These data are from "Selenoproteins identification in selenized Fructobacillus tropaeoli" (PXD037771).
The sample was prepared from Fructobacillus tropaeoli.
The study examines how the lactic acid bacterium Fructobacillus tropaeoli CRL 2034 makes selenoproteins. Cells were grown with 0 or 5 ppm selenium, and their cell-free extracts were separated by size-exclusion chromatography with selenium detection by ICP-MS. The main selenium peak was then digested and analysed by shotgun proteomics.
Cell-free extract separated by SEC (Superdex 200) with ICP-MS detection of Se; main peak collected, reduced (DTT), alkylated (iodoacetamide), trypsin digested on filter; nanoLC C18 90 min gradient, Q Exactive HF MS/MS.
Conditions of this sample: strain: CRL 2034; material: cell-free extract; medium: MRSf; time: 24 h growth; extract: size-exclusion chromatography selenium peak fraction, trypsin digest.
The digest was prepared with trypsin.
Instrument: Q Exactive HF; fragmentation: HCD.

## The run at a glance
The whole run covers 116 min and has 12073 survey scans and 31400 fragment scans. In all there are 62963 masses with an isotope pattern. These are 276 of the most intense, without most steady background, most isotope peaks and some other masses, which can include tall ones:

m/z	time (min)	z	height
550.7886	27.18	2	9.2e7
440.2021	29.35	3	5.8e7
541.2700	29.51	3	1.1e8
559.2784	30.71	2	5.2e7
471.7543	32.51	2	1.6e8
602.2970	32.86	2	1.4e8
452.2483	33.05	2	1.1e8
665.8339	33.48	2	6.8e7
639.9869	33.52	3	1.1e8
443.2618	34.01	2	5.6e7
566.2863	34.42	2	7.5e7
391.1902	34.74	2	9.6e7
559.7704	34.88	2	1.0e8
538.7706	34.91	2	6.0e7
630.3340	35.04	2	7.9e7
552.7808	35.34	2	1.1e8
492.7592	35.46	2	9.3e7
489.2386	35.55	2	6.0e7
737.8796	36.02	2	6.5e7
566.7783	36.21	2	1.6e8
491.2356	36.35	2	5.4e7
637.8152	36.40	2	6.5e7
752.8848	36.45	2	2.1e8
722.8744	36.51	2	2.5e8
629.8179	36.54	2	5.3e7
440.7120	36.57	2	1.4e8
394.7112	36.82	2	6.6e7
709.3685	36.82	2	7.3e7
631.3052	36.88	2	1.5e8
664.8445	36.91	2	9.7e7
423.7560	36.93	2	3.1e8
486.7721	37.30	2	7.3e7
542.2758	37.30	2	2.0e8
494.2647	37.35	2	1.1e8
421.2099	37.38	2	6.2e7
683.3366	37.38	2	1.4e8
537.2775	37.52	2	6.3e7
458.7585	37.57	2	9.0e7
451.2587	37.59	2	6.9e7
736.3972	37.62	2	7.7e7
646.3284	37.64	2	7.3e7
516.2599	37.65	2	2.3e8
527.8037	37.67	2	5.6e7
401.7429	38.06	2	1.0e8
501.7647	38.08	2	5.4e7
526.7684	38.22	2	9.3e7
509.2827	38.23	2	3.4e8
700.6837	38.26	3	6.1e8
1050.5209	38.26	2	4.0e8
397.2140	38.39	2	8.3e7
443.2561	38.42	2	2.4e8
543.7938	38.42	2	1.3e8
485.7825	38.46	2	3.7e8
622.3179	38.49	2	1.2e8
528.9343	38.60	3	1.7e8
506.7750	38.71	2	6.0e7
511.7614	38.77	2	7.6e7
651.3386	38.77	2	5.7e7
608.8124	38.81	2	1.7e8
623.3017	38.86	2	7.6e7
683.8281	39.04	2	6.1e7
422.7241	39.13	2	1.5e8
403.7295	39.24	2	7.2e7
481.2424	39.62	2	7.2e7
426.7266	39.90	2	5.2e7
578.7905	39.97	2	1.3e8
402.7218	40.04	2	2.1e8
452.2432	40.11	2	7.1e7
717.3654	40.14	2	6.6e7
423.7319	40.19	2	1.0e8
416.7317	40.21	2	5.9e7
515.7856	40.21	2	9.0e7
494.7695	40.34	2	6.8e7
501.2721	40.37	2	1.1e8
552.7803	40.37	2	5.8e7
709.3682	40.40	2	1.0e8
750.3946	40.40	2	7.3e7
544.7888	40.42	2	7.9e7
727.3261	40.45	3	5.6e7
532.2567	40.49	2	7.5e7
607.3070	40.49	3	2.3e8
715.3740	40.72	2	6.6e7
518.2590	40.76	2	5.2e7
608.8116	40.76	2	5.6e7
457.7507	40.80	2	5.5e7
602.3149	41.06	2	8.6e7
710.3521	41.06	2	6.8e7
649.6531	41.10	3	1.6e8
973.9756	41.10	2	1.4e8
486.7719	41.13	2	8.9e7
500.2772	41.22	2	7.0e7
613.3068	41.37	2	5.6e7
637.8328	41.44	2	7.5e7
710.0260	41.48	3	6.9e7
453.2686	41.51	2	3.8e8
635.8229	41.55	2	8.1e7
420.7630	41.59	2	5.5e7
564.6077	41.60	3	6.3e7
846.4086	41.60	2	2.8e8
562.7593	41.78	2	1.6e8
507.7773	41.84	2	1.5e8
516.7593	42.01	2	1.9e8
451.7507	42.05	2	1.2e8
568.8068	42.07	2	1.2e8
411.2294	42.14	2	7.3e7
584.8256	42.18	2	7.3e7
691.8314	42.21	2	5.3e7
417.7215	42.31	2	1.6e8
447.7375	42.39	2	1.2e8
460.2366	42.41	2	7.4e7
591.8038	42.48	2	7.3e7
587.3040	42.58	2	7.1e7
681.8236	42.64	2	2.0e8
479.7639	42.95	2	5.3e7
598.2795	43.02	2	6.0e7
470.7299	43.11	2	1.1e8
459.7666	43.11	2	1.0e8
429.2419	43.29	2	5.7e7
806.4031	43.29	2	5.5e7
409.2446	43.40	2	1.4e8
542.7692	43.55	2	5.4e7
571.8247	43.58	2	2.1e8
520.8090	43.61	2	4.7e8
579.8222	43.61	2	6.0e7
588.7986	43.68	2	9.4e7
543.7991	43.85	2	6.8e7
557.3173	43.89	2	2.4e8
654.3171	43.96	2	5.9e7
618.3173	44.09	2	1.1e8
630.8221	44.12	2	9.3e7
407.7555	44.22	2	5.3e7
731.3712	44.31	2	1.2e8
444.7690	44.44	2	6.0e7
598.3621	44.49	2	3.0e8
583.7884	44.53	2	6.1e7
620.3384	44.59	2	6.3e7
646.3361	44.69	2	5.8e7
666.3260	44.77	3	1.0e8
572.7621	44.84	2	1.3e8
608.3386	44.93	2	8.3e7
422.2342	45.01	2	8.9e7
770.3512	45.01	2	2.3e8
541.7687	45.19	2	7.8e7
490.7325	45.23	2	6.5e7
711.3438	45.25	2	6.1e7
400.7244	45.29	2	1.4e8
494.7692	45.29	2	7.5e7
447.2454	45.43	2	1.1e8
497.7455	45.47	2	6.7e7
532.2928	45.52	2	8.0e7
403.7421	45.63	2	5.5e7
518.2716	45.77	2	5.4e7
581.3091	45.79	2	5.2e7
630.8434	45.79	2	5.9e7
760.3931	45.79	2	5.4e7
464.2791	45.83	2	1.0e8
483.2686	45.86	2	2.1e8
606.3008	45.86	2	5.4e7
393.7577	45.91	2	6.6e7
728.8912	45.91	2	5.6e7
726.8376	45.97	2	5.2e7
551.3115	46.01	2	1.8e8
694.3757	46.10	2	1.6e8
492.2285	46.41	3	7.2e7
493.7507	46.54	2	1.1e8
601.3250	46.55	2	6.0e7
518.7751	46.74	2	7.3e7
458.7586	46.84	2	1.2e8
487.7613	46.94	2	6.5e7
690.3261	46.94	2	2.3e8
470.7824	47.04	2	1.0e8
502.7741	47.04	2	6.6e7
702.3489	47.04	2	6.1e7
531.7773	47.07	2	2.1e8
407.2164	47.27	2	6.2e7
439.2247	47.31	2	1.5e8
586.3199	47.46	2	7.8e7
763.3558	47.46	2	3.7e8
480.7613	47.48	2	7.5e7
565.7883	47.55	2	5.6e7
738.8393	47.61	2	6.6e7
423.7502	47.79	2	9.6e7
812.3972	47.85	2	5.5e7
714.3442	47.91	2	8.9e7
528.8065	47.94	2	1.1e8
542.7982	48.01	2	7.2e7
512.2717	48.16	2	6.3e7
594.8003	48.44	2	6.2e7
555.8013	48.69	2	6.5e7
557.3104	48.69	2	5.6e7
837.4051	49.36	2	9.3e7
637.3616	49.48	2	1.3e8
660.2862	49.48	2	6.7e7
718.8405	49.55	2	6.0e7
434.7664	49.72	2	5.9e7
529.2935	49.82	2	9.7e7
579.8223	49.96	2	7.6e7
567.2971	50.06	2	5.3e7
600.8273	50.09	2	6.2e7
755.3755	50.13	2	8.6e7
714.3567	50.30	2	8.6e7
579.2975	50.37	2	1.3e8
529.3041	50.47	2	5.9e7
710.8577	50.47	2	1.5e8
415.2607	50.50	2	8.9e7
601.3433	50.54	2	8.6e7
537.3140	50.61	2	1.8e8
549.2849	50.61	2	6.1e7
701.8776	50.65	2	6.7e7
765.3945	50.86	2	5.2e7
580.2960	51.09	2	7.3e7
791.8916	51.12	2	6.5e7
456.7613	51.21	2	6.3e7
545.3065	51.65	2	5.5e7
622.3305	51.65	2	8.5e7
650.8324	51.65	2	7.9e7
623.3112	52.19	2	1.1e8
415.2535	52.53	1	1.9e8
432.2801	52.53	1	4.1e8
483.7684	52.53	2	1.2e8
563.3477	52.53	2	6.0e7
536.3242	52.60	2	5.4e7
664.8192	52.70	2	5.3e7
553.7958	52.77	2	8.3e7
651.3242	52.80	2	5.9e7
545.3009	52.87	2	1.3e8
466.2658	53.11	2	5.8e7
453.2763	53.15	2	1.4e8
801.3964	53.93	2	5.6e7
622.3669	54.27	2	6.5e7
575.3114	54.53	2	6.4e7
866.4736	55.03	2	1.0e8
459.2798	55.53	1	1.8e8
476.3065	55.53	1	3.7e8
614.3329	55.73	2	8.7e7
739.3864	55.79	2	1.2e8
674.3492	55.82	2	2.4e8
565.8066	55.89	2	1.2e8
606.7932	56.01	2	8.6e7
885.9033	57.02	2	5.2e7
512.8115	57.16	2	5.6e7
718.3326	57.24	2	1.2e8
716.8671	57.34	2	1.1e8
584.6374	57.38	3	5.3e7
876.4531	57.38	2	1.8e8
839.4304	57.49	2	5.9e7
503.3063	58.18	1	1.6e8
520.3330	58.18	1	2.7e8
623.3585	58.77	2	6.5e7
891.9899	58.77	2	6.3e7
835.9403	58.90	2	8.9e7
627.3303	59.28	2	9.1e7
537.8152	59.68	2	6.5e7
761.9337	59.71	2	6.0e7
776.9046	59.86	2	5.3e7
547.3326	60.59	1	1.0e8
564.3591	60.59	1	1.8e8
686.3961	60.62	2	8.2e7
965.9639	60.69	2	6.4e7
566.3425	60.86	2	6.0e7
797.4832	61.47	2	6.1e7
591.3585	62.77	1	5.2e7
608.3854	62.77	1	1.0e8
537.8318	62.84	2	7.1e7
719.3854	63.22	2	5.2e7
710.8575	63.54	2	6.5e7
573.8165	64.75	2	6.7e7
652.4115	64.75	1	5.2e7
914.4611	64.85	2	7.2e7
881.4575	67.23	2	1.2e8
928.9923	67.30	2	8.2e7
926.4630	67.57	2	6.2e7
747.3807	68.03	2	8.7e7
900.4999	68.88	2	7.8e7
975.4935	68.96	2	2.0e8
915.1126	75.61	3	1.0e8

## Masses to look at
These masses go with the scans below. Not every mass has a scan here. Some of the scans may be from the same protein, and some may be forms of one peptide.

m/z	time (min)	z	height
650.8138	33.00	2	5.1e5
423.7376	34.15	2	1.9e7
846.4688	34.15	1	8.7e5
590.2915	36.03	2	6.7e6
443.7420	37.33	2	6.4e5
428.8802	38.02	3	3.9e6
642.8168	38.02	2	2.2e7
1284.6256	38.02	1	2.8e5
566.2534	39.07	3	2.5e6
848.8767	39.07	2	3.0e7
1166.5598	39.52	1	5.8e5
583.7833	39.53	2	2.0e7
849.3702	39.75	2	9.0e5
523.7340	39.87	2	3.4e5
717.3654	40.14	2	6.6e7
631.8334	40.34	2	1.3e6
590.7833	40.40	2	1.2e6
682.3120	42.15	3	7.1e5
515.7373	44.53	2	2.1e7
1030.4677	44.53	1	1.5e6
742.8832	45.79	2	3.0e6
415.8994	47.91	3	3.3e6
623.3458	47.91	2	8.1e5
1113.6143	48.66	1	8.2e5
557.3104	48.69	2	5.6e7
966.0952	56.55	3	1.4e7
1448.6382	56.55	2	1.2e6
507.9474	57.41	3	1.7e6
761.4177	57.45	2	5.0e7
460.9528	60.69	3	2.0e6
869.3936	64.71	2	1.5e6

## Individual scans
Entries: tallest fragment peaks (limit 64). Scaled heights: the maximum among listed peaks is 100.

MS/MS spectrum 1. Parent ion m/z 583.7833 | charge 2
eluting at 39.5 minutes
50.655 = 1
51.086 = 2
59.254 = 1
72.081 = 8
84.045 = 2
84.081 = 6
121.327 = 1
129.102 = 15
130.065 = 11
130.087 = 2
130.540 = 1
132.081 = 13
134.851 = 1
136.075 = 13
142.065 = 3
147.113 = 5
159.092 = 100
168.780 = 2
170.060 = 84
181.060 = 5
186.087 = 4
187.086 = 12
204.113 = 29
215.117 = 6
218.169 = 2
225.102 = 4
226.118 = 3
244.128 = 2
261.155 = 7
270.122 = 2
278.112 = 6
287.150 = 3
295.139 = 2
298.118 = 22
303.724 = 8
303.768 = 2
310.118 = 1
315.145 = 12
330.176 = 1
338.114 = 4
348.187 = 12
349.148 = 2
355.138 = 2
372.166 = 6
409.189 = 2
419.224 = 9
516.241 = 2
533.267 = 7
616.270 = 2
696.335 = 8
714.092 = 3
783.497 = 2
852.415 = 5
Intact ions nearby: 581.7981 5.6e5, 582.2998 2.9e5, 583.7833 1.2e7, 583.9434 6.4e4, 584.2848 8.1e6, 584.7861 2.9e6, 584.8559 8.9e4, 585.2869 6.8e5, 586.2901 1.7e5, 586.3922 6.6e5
Sequences that fit: {"WQGVYNASNK": 0.99}
Fragment matches:
imm. V 72.081
imm. Q-NH3 84.045
imm. K-NH3 84.081
y1-H2O 129.102
y1-NH3 130.087
imm. Y 136.075
y1 147.113
imm. W 159.092
internal-QG 186.087
y2-NH3 244.128
y2 261.155
internal-YN 278.112
a2 287.150
b2-NH3 298.118
b2 315.145
y3-H2O 330.176
y3 348.187
internal-YNA 349.148
b3-NH3 355.138
b3 372.166
y4 419.224
y5-NH3 516.241
y5 533.267
y6 696.335
y8 852.415

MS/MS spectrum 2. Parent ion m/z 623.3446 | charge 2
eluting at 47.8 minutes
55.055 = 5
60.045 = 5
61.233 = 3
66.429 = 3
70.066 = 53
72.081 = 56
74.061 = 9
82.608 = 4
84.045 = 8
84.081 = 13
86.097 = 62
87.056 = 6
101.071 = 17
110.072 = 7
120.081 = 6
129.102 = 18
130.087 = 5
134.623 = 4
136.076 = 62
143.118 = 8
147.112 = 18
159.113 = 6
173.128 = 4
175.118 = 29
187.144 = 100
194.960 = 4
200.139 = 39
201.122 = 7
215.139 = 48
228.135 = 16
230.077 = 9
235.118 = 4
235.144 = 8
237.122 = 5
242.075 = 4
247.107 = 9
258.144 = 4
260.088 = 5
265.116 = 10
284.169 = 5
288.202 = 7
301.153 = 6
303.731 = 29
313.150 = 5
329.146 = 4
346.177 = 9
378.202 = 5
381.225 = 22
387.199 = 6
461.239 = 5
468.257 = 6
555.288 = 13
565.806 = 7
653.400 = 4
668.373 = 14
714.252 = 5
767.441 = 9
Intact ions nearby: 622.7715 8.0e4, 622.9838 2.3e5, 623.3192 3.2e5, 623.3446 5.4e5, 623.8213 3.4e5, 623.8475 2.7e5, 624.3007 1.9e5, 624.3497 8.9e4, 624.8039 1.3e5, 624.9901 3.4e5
Sequences that fit: {"TLYTVLSSPHK": 0.99}
Fragment matches:
imm. S 60.045
imm. P 70.066
imm. V 72.081
a1 74.061
imm. K-NH3 84.081
imm. L/I 86.097
imm. H 110.072
y1-H2O 129.102
y1-NH3 130.087
imm. Y 136.076
y1 147.112
internal-TV-CO 173.128
a2 187.144
internal-TV 201.122
b2 215.139
internal-PH 235.118
internal-YT-CO 237.122
internal-YT-H2O 247.107
internal-YT 265.116
y2 284.169
b3 378.202
y3 381.225
b4-H2O 461.239
y4 468.257
y5 555.288
y6 668.373
y7 767.441

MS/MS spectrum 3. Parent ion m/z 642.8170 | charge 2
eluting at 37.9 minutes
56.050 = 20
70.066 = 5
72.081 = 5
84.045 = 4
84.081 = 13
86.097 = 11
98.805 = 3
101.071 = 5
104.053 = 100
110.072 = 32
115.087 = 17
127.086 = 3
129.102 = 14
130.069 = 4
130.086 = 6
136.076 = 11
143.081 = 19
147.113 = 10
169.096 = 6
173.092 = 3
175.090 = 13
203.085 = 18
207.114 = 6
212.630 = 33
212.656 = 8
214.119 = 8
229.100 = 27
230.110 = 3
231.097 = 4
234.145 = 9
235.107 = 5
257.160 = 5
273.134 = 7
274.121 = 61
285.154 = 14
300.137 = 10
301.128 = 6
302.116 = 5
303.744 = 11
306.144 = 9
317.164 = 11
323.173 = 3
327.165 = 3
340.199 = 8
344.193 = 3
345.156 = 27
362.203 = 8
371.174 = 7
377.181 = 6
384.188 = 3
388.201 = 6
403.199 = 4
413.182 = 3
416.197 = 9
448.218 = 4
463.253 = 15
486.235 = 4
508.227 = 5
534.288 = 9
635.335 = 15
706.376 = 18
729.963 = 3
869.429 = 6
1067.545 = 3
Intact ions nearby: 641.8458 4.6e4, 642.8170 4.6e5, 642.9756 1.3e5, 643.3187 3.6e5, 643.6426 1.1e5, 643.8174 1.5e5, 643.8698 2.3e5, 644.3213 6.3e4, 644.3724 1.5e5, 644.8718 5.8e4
Sequences that fit: {"AAMAAYATATQSK": 0.99}
Fragment matches:
imm. Q-NH3 84.045
imm. K-NH3 84.081
imm. Q 101.071
imm. M 104.053
a2 115.087
y1-H2O 129.102
y1-NH3 130.086
imm. Y 136.076
b2 143.081
y1 147.113
internal-AT 173.092
internal-AM-CO 175.090
internal-AM 203.085
internal-AY-CO 207.114
y2 234.145
internal-AY 235.107
b3 274.121
internal-AAY 306.144
a4 317.164
y3-H2O 344.193
b4 345.156
y3 362.203
internal-AAYA 377.181
a5 388.201
b5 416.197
y4 463.253
y5 534.288
y6 635.335
y7 706.376
y8 869.429

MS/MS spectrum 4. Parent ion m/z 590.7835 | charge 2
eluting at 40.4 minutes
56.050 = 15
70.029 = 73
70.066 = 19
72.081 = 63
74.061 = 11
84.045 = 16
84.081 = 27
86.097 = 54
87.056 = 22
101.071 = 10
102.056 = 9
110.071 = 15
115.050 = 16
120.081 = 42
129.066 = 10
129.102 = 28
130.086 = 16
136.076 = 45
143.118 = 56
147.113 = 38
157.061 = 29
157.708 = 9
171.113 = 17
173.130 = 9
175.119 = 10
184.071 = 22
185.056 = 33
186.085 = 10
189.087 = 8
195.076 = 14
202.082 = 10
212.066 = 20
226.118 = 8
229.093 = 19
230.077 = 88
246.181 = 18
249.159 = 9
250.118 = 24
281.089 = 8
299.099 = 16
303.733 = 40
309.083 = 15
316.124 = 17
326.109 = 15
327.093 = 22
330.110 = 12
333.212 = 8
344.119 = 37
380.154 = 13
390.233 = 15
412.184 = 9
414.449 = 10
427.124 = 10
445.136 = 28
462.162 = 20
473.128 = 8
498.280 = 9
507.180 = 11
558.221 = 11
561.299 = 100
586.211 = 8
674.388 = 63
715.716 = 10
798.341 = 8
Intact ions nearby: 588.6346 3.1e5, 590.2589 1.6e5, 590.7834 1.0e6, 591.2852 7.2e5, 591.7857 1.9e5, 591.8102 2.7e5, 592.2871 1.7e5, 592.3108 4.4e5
Sequences that fit: {"NN[Deamidated]NYLGNGSVK": 0.40, "N[Deamidated]NNYLGNGSVK": 0.35, "NNN[Deamidated]YLGNGSVK": 0.25}
The fragments leave the site open.
Fragment matches (top candidate):
imm. V 72.081
imm. K-NH3 84.081
imm. L/I 86.097
a1 87.056
y1-H2O 129.102
y1-NH3 130.086
imm. Y 136.076
internal-LG-CO 143.118
y1 147.113
internal-LG 171.113
a2 202.082
b2-H2O 212.066
internal-GNG 229.093
b2 230.077
y2 246.181
a3 316.124
b3-H2O 326.109
b3-NH3 327.093
y3 333.212
b3 344.119
y4 390.233
b4 507.180
y6 561.299
y7 674.388

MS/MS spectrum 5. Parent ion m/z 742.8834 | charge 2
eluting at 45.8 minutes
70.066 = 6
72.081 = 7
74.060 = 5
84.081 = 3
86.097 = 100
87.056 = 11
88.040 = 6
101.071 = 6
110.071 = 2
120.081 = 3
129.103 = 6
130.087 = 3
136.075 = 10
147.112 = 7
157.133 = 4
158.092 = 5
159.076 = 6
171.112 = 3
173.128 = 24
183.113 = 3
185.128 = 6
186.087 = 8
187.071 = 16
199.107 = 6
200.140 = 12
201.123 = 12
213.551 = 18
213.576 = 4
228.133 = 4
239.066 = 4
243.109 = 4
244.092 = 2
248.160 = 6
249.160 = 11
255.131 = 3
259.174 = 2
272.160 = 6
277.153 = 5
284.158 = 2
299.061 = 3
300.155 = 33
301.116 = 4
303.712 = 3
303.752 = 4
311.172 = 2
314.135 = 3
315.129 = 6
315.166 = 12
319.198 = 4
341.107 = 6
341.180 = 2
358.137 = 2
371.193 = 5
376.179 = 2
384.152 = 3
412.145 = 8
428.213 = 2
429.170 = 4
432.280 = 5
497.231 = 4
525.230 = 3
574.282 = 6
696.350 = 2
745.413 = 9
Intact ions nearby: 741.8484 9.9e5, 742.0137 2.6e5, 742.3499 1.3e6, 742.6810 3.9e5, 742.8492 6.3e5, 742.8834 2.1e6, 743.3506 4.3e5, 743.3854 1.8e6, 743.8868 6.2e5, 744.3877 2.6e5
Sequences that fit: {"DAIAGNPTPTDLATK": 0.99}
Fragment matches:
imm. P 70.066
imm. T 74.060
imm. K-NH3 84.081
imm. L/I 86.097
imm. N 87.056
a1 88.040
y1-H2O 129.103
y1-NH3 130.087
y1 147.112
internal-AI-CO 157.133
a2 159.076
internal-PT-CO 171.112
internal-AI 185.128
b2 187.071
internal-PT 199.107
internal-AGN 243.109
y2 248.160
a3 272.160
b3 300.155
internal-PTD 314.135
y3 319.198
b4 371.193
b5 428.213
y4 432.280
b6-NH3 525.230
y7 745.413

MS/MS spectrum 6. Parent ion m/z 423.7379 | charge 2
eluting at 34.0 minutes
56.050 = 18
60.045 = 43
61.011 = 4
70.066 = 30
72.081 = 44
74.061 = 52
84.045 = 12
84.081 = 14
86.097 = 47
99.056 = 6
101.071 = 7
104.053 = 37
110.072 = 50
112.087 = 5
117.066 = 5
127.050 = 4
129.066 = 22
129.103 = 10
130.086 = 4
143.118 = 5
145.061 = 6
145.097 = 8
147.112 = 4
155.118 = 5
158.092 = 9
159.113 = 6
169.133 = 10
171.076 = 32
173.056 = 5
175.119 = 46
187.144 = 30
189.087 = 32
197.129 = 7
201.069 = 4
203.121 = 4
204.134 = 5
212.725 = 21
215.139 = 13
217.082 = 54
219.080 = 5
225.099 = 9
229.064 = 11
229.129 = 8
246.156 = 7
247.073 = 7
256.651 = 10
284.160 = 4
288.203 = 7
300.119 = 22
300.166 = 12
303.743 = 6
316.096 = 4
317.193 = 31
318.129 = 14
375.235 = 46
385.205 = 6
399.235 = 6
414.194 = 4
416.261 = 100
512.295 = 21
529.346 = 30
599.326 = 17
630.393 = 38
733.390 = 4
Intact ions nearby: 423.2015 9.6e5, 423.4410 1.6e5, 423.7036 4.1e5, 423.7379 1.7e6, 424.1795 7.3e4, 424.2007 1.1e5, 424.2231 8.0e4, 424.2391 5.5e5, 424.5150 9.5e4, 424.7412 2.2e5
Sequences that fit: {"TDTIVAAR": 0.99}
Fragment matches:
imm. V 72.081
a1 74.061
imm. L/I 86.097
imm. R-NH3 112.087
y1-NH3 158.092
y1 175.119
internal-TI-CO 187.144
a2 189.087
internal-TI-H2O 197.129
internal-TI 215.139
b2 217.082
y2-NH3 229.129
y2 246.156
b3-H2O 300.119
y3-NH3 300.166
y3 317.193
b3 318.129
y4-NH3 399.235
y4 416.261
y5 529.346
y6 630.393

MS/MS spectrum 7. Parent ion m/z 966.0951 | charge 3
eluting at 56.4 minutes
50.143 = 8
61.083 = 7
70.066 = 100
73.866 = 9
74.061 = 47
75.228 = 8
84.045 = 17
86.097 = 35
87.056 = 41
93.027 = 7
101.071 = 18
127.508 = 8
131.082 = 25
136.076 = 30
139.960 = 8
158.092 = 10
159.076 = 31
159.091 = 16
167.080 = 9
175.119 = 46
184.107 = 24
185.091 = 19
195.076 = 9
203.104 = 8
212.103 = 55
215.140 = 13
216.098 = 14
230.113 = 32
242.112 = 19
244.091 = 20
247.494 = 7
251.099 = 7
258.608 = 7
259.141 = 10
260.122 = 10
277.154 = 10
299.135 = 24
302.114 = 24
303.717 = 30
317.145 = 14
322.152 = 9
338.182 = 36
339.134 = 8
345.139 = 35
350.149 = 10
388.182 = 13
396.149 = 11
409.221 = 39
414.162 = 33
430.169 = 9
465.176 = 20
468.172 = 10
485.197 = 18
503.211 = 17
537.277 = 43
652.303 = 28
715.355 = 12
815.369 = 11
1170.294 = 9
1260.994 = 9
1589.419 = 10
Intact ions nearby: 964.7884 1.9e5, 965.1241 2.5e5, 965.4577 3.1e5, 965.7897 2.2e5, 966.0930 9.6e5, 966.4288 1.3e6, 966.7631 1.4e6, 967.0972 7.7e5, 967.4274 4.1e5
Sequences that fit: {"SATQDWYLTTNPNSDTTNAYDQAYR": 0.90}
Fragment matches:
imm. P 70.066
imm. T 74.061
imm. Q-NH3 84.045
imm. L/I 86.097
imm. N 87.056
imm. Q 101.071
a2 131.082
imm. Y 136.076
y1-NH3 158.092
b2 159.076
imm. W 159.091
y1 175.119
internal-NP-CO 184.107
internal-TT-H2O 185.091
internal-TT 203.104
internal-NP 212.103
internal-LT 215.140
internal-TN 216.098
internal-TQ 230.113
b3-H2O 242.112
internal-QD 244.091
b3 260.122
internal-YL 277.154
internal-PNS 299.135
internal-DW 302.114
internal-TTN 317.145
internal-WY-CO 322.152
y2 338.182
internal-TQD 345.139
internal-WY 350.149
b4 388.182
y3 409.221
internal-PNSD 414.162
internal-QDW 430.169
internal-DWY 465.176
b5-H2O 485.197
b5 503.211
y4 537.277
y5 652.303
y6 815.369

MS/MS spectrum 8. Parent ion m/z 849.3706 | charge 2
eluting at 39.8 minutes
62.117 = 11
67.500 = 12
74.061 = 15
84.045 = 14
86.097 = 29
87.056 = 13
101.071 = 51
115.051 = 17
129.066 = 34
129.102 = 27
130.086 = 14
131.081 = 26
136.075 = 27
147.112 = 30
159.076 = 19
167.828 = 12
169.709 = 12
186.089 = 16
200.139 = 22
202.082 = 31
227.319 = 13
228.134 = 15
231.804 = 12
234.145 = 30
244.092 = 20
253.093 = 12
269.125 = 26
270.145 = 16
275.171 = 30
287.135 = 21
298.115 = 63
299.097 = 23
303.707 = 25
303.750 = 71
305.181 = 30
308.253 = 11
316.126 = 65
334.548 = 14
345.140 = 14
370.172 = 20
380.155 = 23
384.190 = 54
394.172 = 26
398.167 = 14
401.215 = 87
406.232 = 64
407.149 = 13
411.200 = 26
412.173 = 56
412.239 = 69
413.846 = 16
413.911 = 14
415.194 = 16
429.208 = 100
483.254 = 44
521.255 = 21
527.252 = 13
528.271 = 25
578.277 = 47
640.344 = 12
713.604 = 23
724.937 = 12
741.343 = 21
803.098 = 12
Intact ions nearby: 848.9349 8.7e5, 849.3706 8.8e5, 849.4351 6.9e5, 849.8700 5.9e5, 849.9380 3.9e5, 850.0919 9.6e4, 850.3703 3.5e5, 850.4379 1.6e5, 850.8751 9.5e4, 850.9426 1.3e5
Sequences that fit: {"GAGTQDYTYYGN[Deamidated]TASK": 0.99}
Fragment matches:
imm. T 74.061
imm. Q-NH3 84.045
a2 101.071
b2 129.066
y1-H2O 129.102
y1-NH3 130.086
imm. Y 136.075
y1 147.112
b3 186.089
y2 234.145
b4-H2O 269.125
b4 287.135
y3 305.181
internal-TQD 345.140
b5-NH3 398.167
y4 406.232
b5 415.194
y5 521.255
y6 578.277
y7 741.343

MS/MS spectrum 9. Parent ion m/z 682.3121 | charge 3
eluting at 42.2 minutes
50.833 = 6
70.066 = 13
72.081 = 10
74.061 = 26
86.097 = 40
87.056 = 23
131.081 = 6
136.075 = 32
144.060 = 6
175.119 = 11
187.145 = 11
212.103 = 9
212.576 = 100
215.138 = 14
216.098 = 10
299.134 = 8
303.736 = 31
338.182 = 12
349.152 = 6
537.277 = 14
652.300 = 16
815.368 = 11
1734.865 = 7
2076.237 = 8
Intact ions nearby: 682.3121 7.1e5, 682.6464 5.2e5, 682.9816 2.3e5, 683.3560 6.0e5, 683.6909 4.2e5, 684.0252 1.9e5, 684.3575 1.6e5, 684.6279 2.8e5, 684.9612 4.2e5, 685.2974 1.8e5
Relative to scan 7, this peptide measures about 851.35 Da lighter. Recurring here: scan 7's y1, y2, y4, y5 and y6.
Sequences that fit: {"LTTNPNSDTTNAYDQAYR": 0.90}
Fragment matches:
imm. P 70.066
imm. T 74.061
imm. L/I 86.097
imm. N 87.056
imm. Y 136.075
y1 175.119
a2 187.145
internal-NP 212.103
b2 215.138
internal-TN 216.098
internal-PNS 299.134
y2 338.182
internal-NAY 349.152
y4 537.277
y5 652.300
y6 815.368

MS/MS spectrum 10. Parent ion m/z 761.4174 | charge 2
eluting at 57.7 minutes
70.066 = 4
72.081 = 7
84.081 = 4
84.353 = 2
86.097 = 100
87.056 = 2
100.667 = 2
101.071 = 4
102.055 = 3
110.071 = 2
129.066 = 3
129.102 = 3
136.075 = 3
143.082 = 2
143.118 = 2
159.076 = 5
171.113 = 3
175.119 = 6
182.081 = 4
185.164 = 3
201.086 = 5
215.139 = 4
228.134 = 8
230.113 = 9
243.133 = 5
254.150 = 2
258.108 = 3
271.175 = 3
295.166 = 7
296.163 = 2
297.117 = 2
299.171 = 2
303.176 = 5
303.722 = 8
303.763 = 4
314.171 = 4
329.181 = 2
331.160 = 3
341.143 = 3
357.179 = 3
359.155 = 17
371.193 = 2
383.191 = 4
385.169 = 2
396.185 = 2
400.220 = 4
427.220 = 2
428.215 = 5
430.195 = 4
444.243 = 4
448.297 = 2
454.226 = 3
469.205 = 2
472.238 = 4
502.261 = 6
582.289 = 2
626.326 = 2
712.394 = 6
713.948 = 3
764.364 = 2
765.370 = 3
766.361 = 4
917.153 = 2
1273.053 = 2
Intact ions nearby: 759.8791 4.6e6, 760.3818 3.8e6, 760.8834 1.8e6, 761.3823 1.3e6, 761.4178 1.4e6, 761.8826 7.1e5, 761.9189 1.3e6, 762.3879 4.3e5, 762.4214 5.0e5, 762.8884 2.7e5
Sequences that fit: {"TGAEIAGPIPLPTER": 0.99}
Fragment matches:
imm. P 70.066
imm. L/I 86.097
internal-GA-CO 101.071
imm. E 102.055
internal-GA 129.066
b2 159.076
y1 175.119
internal-AE 201.086
internal-EI-CO 215.139
b3 230.113
internal-EI 243.133
internal-GAE 258.108
internal-AEI 314.171
a4 331.160
b4-H2O 341.143
b4 359.155
internal-GAEI 371.193
a5 444.243
b5-H2O 454.226
b5 472.238
y4 502.261
b7-H2O 582.289
y6 712.394
Another precursor seems to contribute: GGLEAVDIGQFEGAR, 2+, precursor 759.88. Ions: b3 228.134, y3 303.176, b4 357.179, b5 428.215, y7 764.364

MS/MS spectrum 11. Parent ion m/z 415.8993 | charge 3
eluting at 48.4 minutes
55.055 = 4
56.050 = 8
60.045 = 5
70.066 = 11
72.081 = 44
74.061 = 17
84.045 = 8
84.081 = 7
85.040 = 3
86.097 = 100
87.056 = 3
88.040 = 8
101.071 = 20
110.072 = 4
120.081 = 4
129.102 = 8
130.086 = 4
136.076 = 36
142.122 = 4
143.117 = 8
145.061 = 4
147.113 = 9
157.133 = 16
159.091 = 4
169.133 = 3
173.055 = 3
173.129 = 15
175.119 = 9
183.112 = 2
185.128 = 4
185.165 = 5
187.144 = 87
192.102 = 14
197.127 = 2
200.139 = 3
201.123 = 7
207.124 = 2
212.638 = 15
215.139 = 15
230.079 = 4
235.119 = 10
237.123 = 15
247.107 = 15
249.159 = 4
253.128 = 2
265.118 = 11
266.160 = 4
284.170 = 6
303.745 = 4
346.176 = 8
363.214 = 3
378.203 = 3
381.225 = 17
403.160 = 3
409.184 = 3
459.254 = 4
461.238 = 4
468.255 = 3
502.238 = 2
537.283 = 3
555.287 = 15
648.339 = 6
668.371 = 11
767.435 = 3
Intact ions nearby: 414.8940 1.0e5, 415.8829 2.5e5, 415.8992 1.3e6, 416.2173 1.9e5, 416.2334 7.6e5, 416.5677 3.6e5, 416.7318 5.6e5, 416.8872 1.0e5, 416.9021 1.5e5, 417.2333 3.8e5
Same neutral mass as scan 2, in a different charge state. Shared peaks include that scan's b3, y1, y2, y3, y4, y5, y6 and y7.
Sequences that fit: {"TLYTVLSSPHK": 0.99}
Fragment matches:
imm. S 60.045
imm. P 70.066
imm. V 72.081
y1^2 74.061
imm. K-NH3 84.081
imm. L/I 86.097
imm. H 110.072
y1-H2O 129.102
y1-NH3 130.086
imm. Y 136.076
y1 147.113
internal-TV-CO 173.129
internal-TV-H2O 183.112
a2 187.144
b2-H2O 197.127
internal-TV 201.123
internal-PH-CO 207.124
b2 215.139
internal-PH 235.119
internal-YT-CO 237.123
internal-YT-H2O 247.107
internal-YT 265.118
y2-H2O 266.160
y2 284.170
y3-H2O 363.214
b3 378.203
y3 381.225
internal-SSPH 409.184
b4-H2O 461.238
y4 468.255
y5-H2O 537.283
y5 555.287
y6 668.371
y7 767.435

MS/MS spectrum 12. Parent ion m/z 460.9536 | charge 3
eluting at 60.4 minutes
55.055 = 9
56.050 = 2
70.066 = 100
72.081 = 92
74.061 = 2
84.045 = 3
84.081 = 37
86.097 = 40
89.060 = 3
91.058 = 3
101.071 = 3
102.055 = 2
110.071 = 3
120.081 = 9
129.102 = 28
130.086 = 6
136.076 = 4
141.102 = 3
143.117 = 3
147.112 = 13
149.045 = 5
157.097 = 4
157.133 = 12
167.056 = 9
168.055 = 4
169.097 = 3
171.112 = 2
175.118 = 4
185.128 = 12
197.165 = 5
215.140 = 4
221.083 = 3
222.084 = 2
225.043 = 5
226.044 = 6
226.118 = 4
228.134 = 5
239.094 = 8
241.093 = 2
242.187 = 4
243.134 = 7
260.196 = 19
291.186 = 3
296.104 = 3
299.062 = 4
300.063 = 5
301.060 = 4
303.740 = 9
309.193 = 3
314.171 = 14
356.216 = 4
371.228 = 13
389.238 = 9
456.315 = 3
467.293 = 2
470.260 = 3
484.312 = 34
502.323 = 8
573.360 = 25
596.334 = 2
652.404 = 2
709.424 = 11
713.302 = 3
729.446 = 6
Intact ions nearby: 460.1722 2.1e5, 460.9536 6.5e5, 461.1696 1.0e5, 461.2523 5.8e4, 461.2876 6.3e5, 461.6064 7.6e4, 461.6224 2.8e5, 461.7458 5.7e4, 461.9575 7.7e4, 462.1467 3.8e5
Sequences that fit: {"KLELPAGVAIEIK": 0.99}
Fragment matches:
imm. P 70.066
imm. V 72.081
y1^2 74.061
imm. E-H2O 84.045
imm. K-NH3 84.081
imm. L/I 86.097
imm. E 102.055
y1-H2O 129.102
y1-NH3 130.086
internal-PA-CO 141.102
internal-VA-CO 143.117
y1 147.112
internal-GV 157.097
internal-AI-CO 157.133
internal-PA 169.097
internal-VA 171.112
internal-AI 185.128
internal-LE-CO 215.140
internal-PAG 226.118
internal-AGV 228.134
b2 242.187
internal-LE 243.134
y2 260.196
b5^2 291.186
internal-AIE 314.171
internal-LEL 356.216
b3 371.228
y3 389.238
a4 456.315
b4 484.312
y4 502.323
y5 573.360
b6 652.404
b7 709.424
y7 729.446

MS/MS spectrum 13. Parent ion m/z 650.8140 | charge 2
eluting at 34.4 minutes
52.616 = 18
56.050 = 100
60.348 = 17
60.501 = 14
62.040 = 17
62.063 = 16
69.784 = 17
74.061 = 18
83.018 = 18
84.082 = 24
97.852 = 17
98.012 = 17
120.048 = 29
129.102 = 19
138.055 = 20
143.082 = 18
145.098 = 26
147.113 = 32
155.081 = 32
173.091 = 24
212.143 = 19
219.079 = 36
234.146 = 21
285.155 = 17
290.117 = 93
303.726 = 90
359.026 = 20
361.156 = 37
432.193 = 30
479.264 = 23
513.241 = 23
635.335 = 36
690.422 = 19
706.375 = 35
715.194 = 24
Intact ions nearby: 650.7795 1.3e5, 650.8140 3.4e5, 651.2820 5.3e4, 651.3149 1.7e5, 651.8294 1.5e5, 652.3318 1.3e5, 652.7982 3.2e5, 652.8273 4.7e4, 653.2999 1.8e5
Compared with scan 3, this peptide measures about 15.99 Da heavier. Recurring here: that scan's b2, y1, y2, y6 and y7. Moved by the same mass: that scan's b3 to 290.117, b4 to 361.156, b5 to 432.193.
Sequences that fit: {"AAM[Oxidation]AAYATATQSK": 0.99}
Fragment matches:
imm. T 74.061
imm. K-NH3 84.082
y1-H2O 129.102
b2 143.082
y1 147.113
y2 234.146
b3 290.117
b4 361.156
b5 432.193
y6 635.335
y7 706.375

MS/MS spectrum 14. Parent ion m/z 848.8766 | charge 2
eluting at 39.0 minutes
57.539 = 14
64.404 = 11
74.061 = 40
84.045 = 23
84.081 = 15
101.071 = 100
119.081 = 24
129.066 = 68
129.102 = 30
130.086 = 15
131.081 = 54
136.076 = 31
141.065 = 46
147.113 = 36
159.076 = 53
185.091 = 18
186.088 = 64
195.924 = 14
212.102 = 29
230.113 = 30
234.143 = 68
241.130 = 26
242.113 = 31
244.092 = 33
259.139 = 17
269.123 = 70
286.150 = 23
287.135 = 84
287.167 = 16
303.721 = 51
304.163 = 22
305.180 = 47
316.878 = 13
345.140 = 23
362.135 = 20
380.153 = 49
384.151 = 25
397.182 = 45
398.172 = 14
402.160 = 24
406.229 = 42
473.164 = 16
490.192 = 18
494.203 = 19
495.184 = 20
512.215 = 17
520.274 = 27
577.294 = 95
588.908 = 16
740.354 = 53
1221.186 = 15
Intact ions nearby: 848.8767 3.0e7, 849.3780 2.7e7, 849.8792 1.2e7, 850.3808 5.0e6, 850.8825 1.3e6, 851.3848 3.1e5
Relative to scan 8, the neutral mass is about 0.99 Da lighter. The peaks in common include that scan's b2, b3, b4, y1, y2, y3 and y4. Moved by the same mass: scan 8's y5 to 520.274, y6 to 577.294, y7 to 740.354.
Sequences that fit: {"GAGTQDYTYYGNTASK": 0.99}
Fragment matches:
imm. T 74.061
imm. Q-NH3 84.045
imm. K-NH3 84.081
a2 101.071
b2 129.066
y1-H2O 129.102
y1-NH3 130.086
internal-GT-CO 131.081
imm. Y 136.076
internal-GT-H2O 141.065
y1 147.113
internal-GT 159.076
b3 186.088
internal-TQ-H2O 212.102
internal-TQ 230.113
y2 234.143
internal-QD 244.092
a4 259.139
b4-H2O 269.123
b4 287.135
y3-H2O 287.167
y3 305.180
internal-TQD 345.140
b5-H2O 397.182
internal-GTQD 402.160
y4 406.229
b6-H2O 512.215
y5 520.274
y6 577.294
y7 740.354

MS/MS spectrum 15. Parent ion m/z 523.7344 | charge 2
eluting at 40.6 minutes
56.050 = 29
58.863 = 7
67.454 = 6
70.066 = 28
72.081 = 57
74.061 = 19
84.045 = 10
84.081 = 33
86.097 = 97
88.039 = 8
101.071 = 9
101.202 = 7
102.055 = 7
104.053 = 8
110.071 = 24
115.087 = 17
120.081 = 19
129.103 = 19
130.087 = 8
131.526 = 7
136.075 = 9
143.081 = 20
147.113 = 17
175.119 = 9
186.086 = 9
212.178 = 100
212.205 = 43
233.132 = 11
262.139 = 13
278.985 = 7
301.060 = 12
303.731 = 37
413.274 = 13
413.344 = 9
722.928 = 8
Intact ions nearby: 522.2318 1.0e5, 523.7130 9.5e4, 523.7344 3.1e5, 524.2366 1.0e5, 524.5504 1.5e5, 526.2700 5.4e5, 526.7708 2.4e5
Sequences that fit: {"AAM[Oxidation]GQYFDK": 0.90}
Fragment matches:
imm. Q-NH3 84.045
imm. K-NH3 84.081
imm. D 88.039
imm. Q 101.071
imm. M 104.053
a2 115.087
imm. F 120.081
y1-H2O 129.103
y1-NH3 130.087
imm. Y 136.075
b2 143.081
y1 147.113
y2 262.139

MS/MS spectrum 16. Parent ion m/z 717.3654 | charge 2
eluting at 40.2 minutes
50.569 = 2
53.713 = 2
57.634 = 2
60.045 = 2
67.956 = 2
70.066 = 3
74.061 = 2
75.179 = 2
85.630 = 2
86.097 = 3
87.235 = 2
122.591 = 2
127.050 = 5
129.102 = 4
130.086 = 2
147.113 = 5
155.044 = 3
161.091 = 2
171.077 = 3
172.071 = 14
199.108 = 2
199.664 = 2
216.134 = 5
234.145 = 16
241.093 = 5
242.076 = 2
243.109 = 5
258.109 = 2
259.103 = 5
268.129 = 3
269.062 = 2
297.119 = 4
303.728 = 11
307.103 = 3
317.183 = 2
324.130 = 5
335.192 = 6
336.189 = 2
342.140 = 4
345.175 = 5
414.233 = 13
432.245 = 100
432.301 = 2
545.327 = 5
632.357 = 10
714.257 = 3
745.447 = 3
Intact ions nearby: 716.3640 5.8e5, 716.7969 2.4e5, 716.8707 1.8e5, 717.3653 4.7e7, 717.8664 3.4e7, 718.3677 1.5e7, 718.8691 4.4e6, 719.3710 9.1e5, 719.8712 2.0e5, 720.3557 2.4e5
Sequences that fit: {"GNSTSNQISIPTSK": 0.99}
Fragment matches:
imm. S 60.045
imm. P 70.066
imm. T 74.061
imm. L/I 86.097
y1-H2O 129.102
y1-NH3 130.086
y1 147.113
b2-NH3 155.044
b2 172.071
internal-PT 199.108
y2-H2O 216.134
y2 234.145
b3-H2O 241.093
b3-NH3 242.076
internal-NQ 243.109
b3 259.103
y3-H2O 317.183
y3 335.192
b4-H2O 342.140
y4-H2O 414.233
y4 432.245
y5 545.327
y6 632.357
y7 745.447

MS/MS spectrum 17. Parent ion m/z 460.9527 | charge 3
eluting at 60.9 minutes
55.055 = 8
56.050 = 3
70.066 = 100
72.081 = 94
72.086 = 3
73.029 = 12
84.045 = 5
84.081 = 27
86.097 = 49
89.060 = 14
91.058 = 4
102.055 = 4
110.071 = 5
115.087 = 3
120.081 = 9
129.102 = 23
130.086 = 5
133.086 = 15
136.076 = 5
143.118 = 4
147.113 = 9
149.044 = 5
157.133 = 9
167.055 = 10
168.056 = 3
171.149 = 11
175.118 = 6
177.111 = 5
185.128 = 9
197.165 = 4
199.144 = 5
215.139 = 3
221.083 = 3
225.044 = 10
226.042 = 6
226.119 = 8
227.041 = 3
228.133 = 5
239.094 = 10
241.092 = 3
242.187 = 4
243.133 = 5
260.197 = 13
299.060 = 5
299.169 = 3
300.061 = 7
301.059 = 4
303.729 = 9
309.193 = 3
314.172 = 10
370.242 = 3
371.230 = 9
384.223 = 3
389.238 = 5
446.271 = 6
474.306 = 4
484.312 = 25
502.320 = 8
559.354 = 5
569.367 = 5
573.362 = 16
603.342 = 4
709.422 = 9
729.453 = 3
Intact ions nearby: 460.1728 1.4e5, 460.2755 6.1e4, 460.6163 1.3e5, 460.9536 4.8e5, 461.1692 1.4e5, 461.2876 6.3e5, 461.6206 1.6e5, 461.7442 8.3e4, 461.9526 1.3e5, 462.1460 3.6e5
Same precursor as scan 12 and at about the same time. Recurring here: scan 12's b4, b7, y1, y2, y3, y4, y5 and y7.
Sequences that fit: {"KLELPAGVAIEIK": 0.99}
Fragment matches:
imm. P 70.066
imm. V 72.081
imm. E-H2O 84.045
imm. K-NH3 84.081
imm. L/I 86.097
imm. E 102.055
y1-H2O 129.102
y1-NH3 130.086
y1 147.113
internal-AI-CO 157.133
b3-H2O^2 177.111
internal-AI 185.128
internal-LE-CO 215.139
internal-PAG 226.119
internal-AGV 228.133
b2 242.187
internal-LE 243.133
y2 260.197
internal-AGVA 299.169
internal-AIE 314.172
b3 371.230
y3 389.238
b4 484.312
y4 502.320
y5 573.362
b7 709.422
y7 729.453

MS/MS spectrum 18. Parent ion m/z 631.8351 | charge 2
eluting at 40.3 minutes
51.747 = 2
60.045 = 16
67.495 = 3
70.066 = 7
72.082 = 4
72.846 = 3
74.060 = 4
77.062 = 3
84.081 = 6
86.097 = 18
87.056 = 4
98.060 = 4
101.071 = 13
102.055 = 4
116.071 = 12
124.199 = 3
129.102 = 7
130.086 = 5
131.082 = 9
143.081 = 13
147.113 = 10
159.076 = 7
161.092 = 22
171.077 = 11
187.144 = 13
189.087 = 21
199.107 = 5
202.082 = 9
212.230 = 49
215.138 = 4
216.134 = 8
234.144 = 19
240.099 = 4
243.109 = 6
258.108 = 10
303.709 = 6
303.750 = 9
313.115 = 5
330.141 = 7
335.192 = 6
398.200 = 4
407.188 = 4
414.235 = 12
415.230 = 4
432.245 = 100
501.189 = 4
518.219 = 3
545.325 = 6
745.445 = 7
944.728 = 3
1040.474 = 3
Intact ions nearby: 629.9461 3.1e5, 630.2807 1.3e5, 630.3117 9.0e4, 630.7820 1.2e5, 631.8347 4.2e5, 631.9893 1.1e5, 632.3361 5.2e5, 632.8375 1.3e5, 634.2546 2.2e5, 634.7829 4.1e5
Relative to scan 16, this peptide measures about 171.06 Da lighter. Recurring here: that scan's y1, y2, y3, y4, y5 and y7.
Sequences that fit: {"STSNQISIPTSK": 0.99}
Fragment matches:
a1 60.045
imm. P 70.066
imm. T 74.060
imm. K-NH3 84.081
imm. L/I 86.097
imm. N 87.056
imm. Q 101.071
y1-H2O 129.102
y1-NH3 130.086
y1 147.113
a2 161.092
b2-H2O 171.077
b2 189.087
internal-PT 199.107
internal-SN 202.082
y2-H2O 216.134
y2 234.144
internal-NQ 243.109
b3-H2O 258.108
internal-SNQ 330.141
y3 335.192
y4-H2O 414.235
y4 432.245
b5-NH3 501.189
b5 518.219
y5 545.325
y7 745.445

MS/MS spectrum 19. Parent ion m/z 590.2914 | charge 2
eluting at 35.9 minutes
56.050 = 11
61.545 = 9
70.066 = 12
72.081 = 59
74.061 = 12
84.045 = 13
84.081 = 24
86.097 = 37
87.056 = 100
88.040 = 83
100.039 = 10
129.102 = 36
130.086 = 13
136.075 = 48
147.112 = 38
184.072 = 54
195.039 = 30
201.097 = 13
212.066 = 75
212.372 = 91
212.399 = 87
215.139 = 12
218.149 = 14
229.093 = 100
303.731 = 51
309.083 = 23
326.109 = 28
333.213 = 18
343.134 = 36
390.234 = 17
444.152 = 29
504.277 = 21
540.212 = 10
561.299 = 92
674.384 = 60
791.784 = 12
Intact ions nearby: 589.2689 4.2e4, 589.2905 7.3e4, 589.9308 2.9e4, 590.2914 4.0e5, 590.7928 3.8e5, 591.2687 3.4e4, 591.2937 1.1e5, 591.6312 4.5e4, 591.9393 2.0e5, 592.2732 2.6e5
Sequences that fit: {"NNNYLGNGSVK": 0.99}
Fragment matches:
imm. V 72.081
imm. K-NH3 84.081
imm. L/I 86.097
a1 87.056
y1-H2O 129.102
y1-NH3 130.086
imm. Y 136.075
y1 147.112
a2 201.097
b2-NH3 212.066
b2 229.093
b3-NH3 326.109
y3 333.213
b3 343.134
y4 390.234
y5 504.277
y6 561.299
y7 674.384

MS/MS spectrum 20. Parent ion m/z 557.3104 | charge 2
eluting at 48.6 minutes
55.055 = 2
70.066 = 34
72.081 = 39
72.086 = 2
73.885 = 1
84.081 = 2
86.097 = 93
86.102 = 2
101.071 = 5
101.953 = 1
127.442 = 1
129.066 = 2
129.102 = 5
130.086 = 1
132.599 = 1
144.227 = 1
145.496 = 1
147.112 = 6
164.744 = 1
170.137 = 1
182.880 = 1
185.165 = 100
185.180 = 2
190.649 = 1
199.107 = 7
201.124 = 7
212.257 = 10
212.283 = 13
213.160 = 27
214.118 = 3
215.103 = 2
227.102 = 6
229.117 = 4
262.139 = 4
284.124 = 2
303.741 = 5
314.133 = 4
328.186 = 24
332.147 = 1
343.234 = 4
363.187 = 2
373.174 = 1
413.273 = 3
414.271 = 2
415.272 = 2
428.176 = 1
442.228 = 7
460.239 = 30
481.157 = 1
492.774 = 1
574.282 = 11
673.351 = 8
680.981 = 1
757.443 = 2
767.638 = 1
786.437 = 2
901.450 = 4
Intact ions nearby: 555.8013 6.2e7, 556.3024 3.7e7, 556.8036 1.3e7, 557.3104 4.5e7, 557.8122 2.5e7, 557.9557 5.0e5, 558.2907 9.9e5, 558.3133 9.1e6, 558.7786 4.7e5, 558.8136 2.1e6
Sequences that fit: {"LVDIVNPTDK": 0.99}
Fragment matches:
imm. P 70.066
imm. V 72.081
imm. K-NH3 84.081
imm. L/I 86.097
y1-H2O 129.102
y1-NH3 130.086
y1 147.112
a2 185.165
internal-PT 199.107
internal-DI-CO 201.124
b2 213.160
internal-VN 214.118
internal-VD 215.103
internal-DI 229.117
y2 262.139
internal-PTD 314.133
b3 328.186
y3 363.187
internal-NPTD 428.176
y4-H2O 442.228
y4 460.239
y5 574.282
y6 673.351
y7 786.437

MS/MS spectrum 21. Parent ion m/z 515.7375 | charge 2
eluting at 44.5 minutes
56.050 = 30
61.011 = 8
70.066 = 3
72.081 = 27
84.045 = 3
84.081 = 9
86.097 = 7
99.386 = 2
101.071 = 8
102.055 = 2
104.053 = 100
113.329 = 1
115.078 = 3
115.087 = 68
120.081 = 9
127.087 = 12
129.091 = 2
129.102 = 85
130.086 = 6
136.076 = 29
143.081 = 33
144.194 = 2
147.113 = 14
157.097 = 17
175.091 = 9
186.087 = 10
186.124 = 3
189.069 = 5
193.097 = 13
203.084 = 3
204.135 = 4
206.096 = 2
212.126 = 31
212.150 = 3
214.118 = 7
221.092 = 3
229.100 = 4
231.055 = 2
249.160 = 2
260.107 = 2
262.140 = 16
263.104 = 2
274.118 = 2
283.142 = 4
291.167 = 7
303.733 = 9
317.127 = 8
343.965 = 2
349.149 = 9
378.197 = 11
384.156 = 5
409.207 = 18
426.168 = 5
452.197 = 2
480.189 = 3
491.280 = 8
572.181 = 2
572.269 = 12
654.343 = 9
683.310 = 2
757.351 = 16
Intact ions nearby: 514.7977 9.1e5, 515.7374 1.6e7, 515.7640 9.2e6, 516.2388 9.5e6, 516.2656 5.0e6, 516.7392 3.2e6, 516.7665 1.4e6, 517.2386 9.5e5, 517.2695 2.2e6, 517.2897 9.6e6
Relative to scan 15, the neutral mass is about 15.99 Da lighter. Shared peaks include scan 15's b2, y1 and y2.
Sequences that fit: {"AAMGQYFDK": 0.99}
Fragment matches:
imm. Q-NH3 84.045
imm. K-NH3 84.081
imm. Q 101.071
imm. M 104.053
a2 115.087
imm. F 120.081
y1-H2O 129.102
y1-NH3 130.086
imm. Y 136.076
b2 143.081
y1 147.113
internal-AM-CO 175.091
internal-GQ 186.087
internal-MG 189.069
internal-AM 203.084
internal-AMG 260.107
y2 262.140
internal-FD 263.104
b3 274.118
internal-MGQ 317.127
internal-GQY 349.149
y3 409.207
internal-YFD 426.168
internal-MGQY 480.189
y4 572.269
y6 757.351
Another precursor seems to contribute: GVGYYLSSGK, 2+, precursor 515.76. Ions: b2 157.097, y2 204.135, b3 214.118, y3 291.167, y4 378.197, y5 491.280, y6 654.343

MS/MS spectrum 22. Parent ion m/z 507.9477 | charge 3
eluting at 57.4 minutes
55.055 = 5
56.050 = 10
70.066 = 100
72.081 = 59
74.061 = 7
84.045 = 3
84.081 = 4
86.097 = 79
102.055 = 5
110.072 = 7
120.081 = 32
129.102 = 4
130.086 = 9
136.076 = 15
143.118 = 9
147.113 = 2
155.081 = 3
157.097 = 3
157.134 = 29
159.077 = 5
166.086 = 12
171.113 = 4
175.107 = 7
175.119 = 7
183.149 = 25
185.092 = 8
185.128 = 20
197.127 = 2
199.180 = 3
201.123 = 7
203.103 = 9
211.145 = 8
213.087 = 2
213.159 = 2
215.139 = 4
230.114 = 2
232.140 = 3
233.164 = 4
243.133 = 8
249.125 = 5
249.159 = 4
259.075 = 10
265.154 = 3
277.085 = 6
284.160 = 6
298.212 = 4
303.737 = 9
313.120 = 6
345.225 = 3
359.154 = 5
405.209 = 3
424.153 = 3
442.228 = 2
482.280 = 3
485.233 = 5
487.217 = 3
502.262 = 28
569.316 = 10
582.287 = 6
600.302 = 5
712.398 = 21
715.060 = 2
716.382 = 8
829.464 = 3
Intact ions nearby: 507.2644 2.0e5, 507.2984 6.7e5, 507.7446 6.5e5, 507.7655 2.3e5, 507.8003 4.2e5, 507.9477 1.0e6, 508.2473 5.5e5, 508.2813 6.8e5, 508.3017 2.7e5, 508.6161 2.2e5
The same neutral mass as scan 10, in a different charge state and at about the same time. Shared peaks include scan 10's b2, b3, b4, y1, y4 and y6.
Sequences that fit: {"TGAEIAGPIPLPTER": 0.99}
Fragment matches:
imm. P 70.066
a1 74.061
imm. E-H2O 84.045
imm. L/I 86.097
imm. E 102.055
b2 159.077
y1 175.119
b3 230.114
b4 359.154
y3 405.209
y4-NH3 485.233
y4 502.262
b7-H2O 582.287
b7 600.302
y6 712.398
Another precursor seems to contribute: AILFSHLGR, 2+, precursor 507.30. Ions: b2 185.128, y2 232.140, b3 298.212, y3 345.225, y5 569.316, y6 716.382, y7 829.464

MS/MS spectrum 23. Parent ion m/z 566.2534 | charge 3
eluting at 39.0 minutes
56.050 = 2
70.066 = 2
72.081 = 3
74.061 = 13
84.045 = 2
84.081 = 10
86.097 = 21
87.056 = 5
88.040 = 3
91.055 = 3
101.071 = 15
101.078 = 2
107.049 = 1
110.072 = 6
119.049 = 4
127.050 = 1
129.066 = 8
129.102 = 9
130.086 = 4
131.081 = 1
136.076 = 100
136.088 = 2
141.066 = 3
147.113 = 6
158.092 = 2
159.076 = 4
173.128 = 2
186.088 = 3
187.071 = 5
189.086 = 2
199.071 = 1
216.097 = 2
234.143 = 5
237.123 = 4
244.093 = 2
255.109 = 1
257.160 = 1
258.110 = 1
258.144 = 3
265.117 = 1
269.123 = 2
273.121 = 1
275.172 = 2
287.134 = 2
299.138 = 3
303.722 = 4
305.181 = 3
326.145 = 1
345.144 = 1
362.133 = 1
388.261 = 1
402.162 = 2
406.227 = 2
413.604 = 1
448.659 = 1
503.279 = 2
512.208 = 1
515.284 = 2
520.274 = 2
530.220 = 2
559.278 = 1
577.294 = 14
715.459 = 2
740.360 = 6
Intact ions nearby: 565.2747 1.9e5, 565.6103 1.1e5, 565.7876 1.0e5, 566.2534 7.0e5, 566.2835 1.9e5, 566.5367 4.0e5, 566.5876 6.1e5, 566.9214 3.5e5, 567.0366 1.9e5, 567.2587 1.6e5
The same neutral mass as scan 14, at another charge and at about the same time. The peaks in common include that scan's b4, y1, y2, y3, y4, y5, y6 and y7.
Sequences that fit: {"GAGTQDYTYYGNTASK": 0.99}
Fragment matches:
y1^2 74.061
imm. Q-NH3 84.045
imm. K-NH3 84.081
imm. N 87.056
imm. D 88.040
a2 101.071
b2 129.066
y1-H2O 129.102
y1-NH3 130.086
internal-GT-CO 131.081
imm. Y 136.076
internal-GT-H2O 141.066
y1 147.113
a3 158.092
internal-GT 159.076
b3 186.088
internal-NT 216.097
y2 234.143
internal-YT-CO 237.123
internal-QD 244.093
internal-GNT-H2O 255.109
internal-YT 265.117
b4-H2O 269.123
internal-GNT 273.121
b4 287.134
y3 305.181
internal-GTQD 402.162
y4 406.227
b6-H2O 512.208
y5 520.274
b6 530.220
y6-H2O 559.278
y6 577.294
y7 740.360

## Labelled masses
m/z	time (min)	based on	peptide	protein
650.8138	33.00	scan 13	AAM[Oxidation]AAYATATQSK	Gram-positive cocci surface proteins LPxTG domain-containing protein (A0ABM9N162)
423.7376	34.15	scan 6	TDTIVAAR	Gram-positive cocci surface proteins LPxTG domain-containing protein (A0ABM9N162)
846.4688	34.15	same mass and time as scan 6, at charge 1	TDTIVAAR	Gram-positive cocci surface proteins LPxTG domain-containing protein (A0ABM9N162)
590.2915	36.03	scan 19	NNNYLGNGSVK	Gram-positive cocci surface proteins LPxTG domain-containing protein (A0ABM9N162)
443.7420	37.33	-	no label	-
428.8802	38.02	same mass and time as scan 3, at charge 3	AAMAAYATATQSK	Gram-positive cocci surface proteins LPxTG domain-containing protein (A0ABM9N162)
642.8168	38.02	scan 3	AAMAAYATATQSK	Gram-positive cocci surface proteins LPxTG domain-containing protein (A0ABM9N162)
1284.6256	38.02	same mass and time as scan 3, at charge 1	AAMAAYATATQSK	Gram-positive cocci surface proteins LPxTG domain-containing protein (A0ABM9N162)
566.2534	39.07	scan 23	GAGTQDYTYYGNTASK	Gram-positive cocci surface proteins LPxTG domain-containing protein (A0ABM9N162)
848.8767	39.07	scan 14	GAGTQDYTYYGNTASK	Gram-positive cocci surface proteins LPxTG domain-containing protein (A0ABM9N162)
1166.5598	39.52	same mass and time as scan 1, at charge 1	WQGVYNASNK	Gram-positive cocci surface proteins LPxTG domain-containing protein (A0ABM9N162)
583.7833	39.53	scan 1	WQGVYNASNK	Gram-positive cocci surface proteins LPxTG domain-containing protein (A0ABM9N162)
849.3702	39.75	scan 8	GAGTQDYTYYGN[Deamidated]TASK	Gram-positive cocci surface proteins LPxTG domain-containing protein (A0ABM9N162)
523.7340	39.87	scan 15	AAM[Oxidation]GQYFDK	Gram-positive cocci surface proteins LPxTG domain-containing protein (A0ABM9N162)
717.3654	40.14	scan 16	GNSTSNQISIPTSK	Gram-positive cocci surface proteins LPxTG domain-containing protein (A0ABM9N162)
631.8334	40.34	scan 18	STSNQISIPTSK	Gram-positive cocci surface proteins LPxTG domain-containing protein (A0ABM9N162)
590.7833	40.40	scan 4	NN[Deamidated]NYLGNGSVK (site uncertain)	Gram-positive cocci surface proteins LPxTG domain-containing protein (A0ABM9N162)
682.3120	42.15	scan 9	LTTNPNSDTTNAYDQAYR	Gram-positive cocci surface proteins LPxTG domain-containing protein (A0ABM9N162)
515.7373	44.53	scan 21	AAMGQYFDK	Gram-positive cocci surface proteins LPxTG domain-containing protein (A0ABM9N162)
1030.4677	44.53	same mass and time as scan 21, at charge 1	AAMGQYFDK	Gram-positive cocci surface proteins LPxTG domain-containing protein (A0ABM9N162)
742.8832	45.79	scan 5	DAIAGNPTPTDLATK	a variant or close relative of Gram-positive cocci surface proteins LPxTG domain-containing protein (A0ABM9N162)
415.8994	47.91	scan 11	TLYTVLSSPHK	rpsJ
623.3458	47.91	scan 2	TLYTVLSSPHK	rpsJ
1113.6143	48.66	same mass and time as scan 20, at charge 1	LVDIVNPTDK	rpsJ
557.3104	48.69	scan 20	LVDIVNPTDK	rpsJ
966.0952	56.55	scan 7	SATQDWYLTTNPNSDTTNAYDQAYR	Gram-positive cocci surface proteins LPxTG domain-containing protein (A0ABM9N162)
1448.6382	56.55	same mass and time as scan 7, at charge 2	SATQDWYLTTNPNSDTTNAYDQAYR	Gram-positive cocci surface proteins LPxTG domain-containing protein (A0ABM9N162)
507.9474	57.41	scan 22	TGAEIAGPIPLPTER	rpsJ
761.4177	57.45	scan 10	TGAEIAGPIPLPTER	rpsJ
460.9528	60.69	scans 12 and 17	KLELPAGVAIEIK	rpsJ
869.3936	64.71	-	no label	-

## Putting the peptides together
- Scans 1, 3, 4, 5, 6, 7, 8, 9, 13, 14, 15, 16, 18, 19, 21 and 23: 11 peptides of Gram-positive cocci surface proteins LPxTG domain-containing protein (R53137_KAKDMLNK_01483, A0ABM9N162) or of its close relatives.
- Scans 2, 10, 11, 12, 17, 20 and 22: 4 peptides of Small ribosomal subunit protein uS10 (rpsJ, A0A3F3HGQ8). These scans cover residues 32-57, 73-82 and 89-101 of its 102 residues.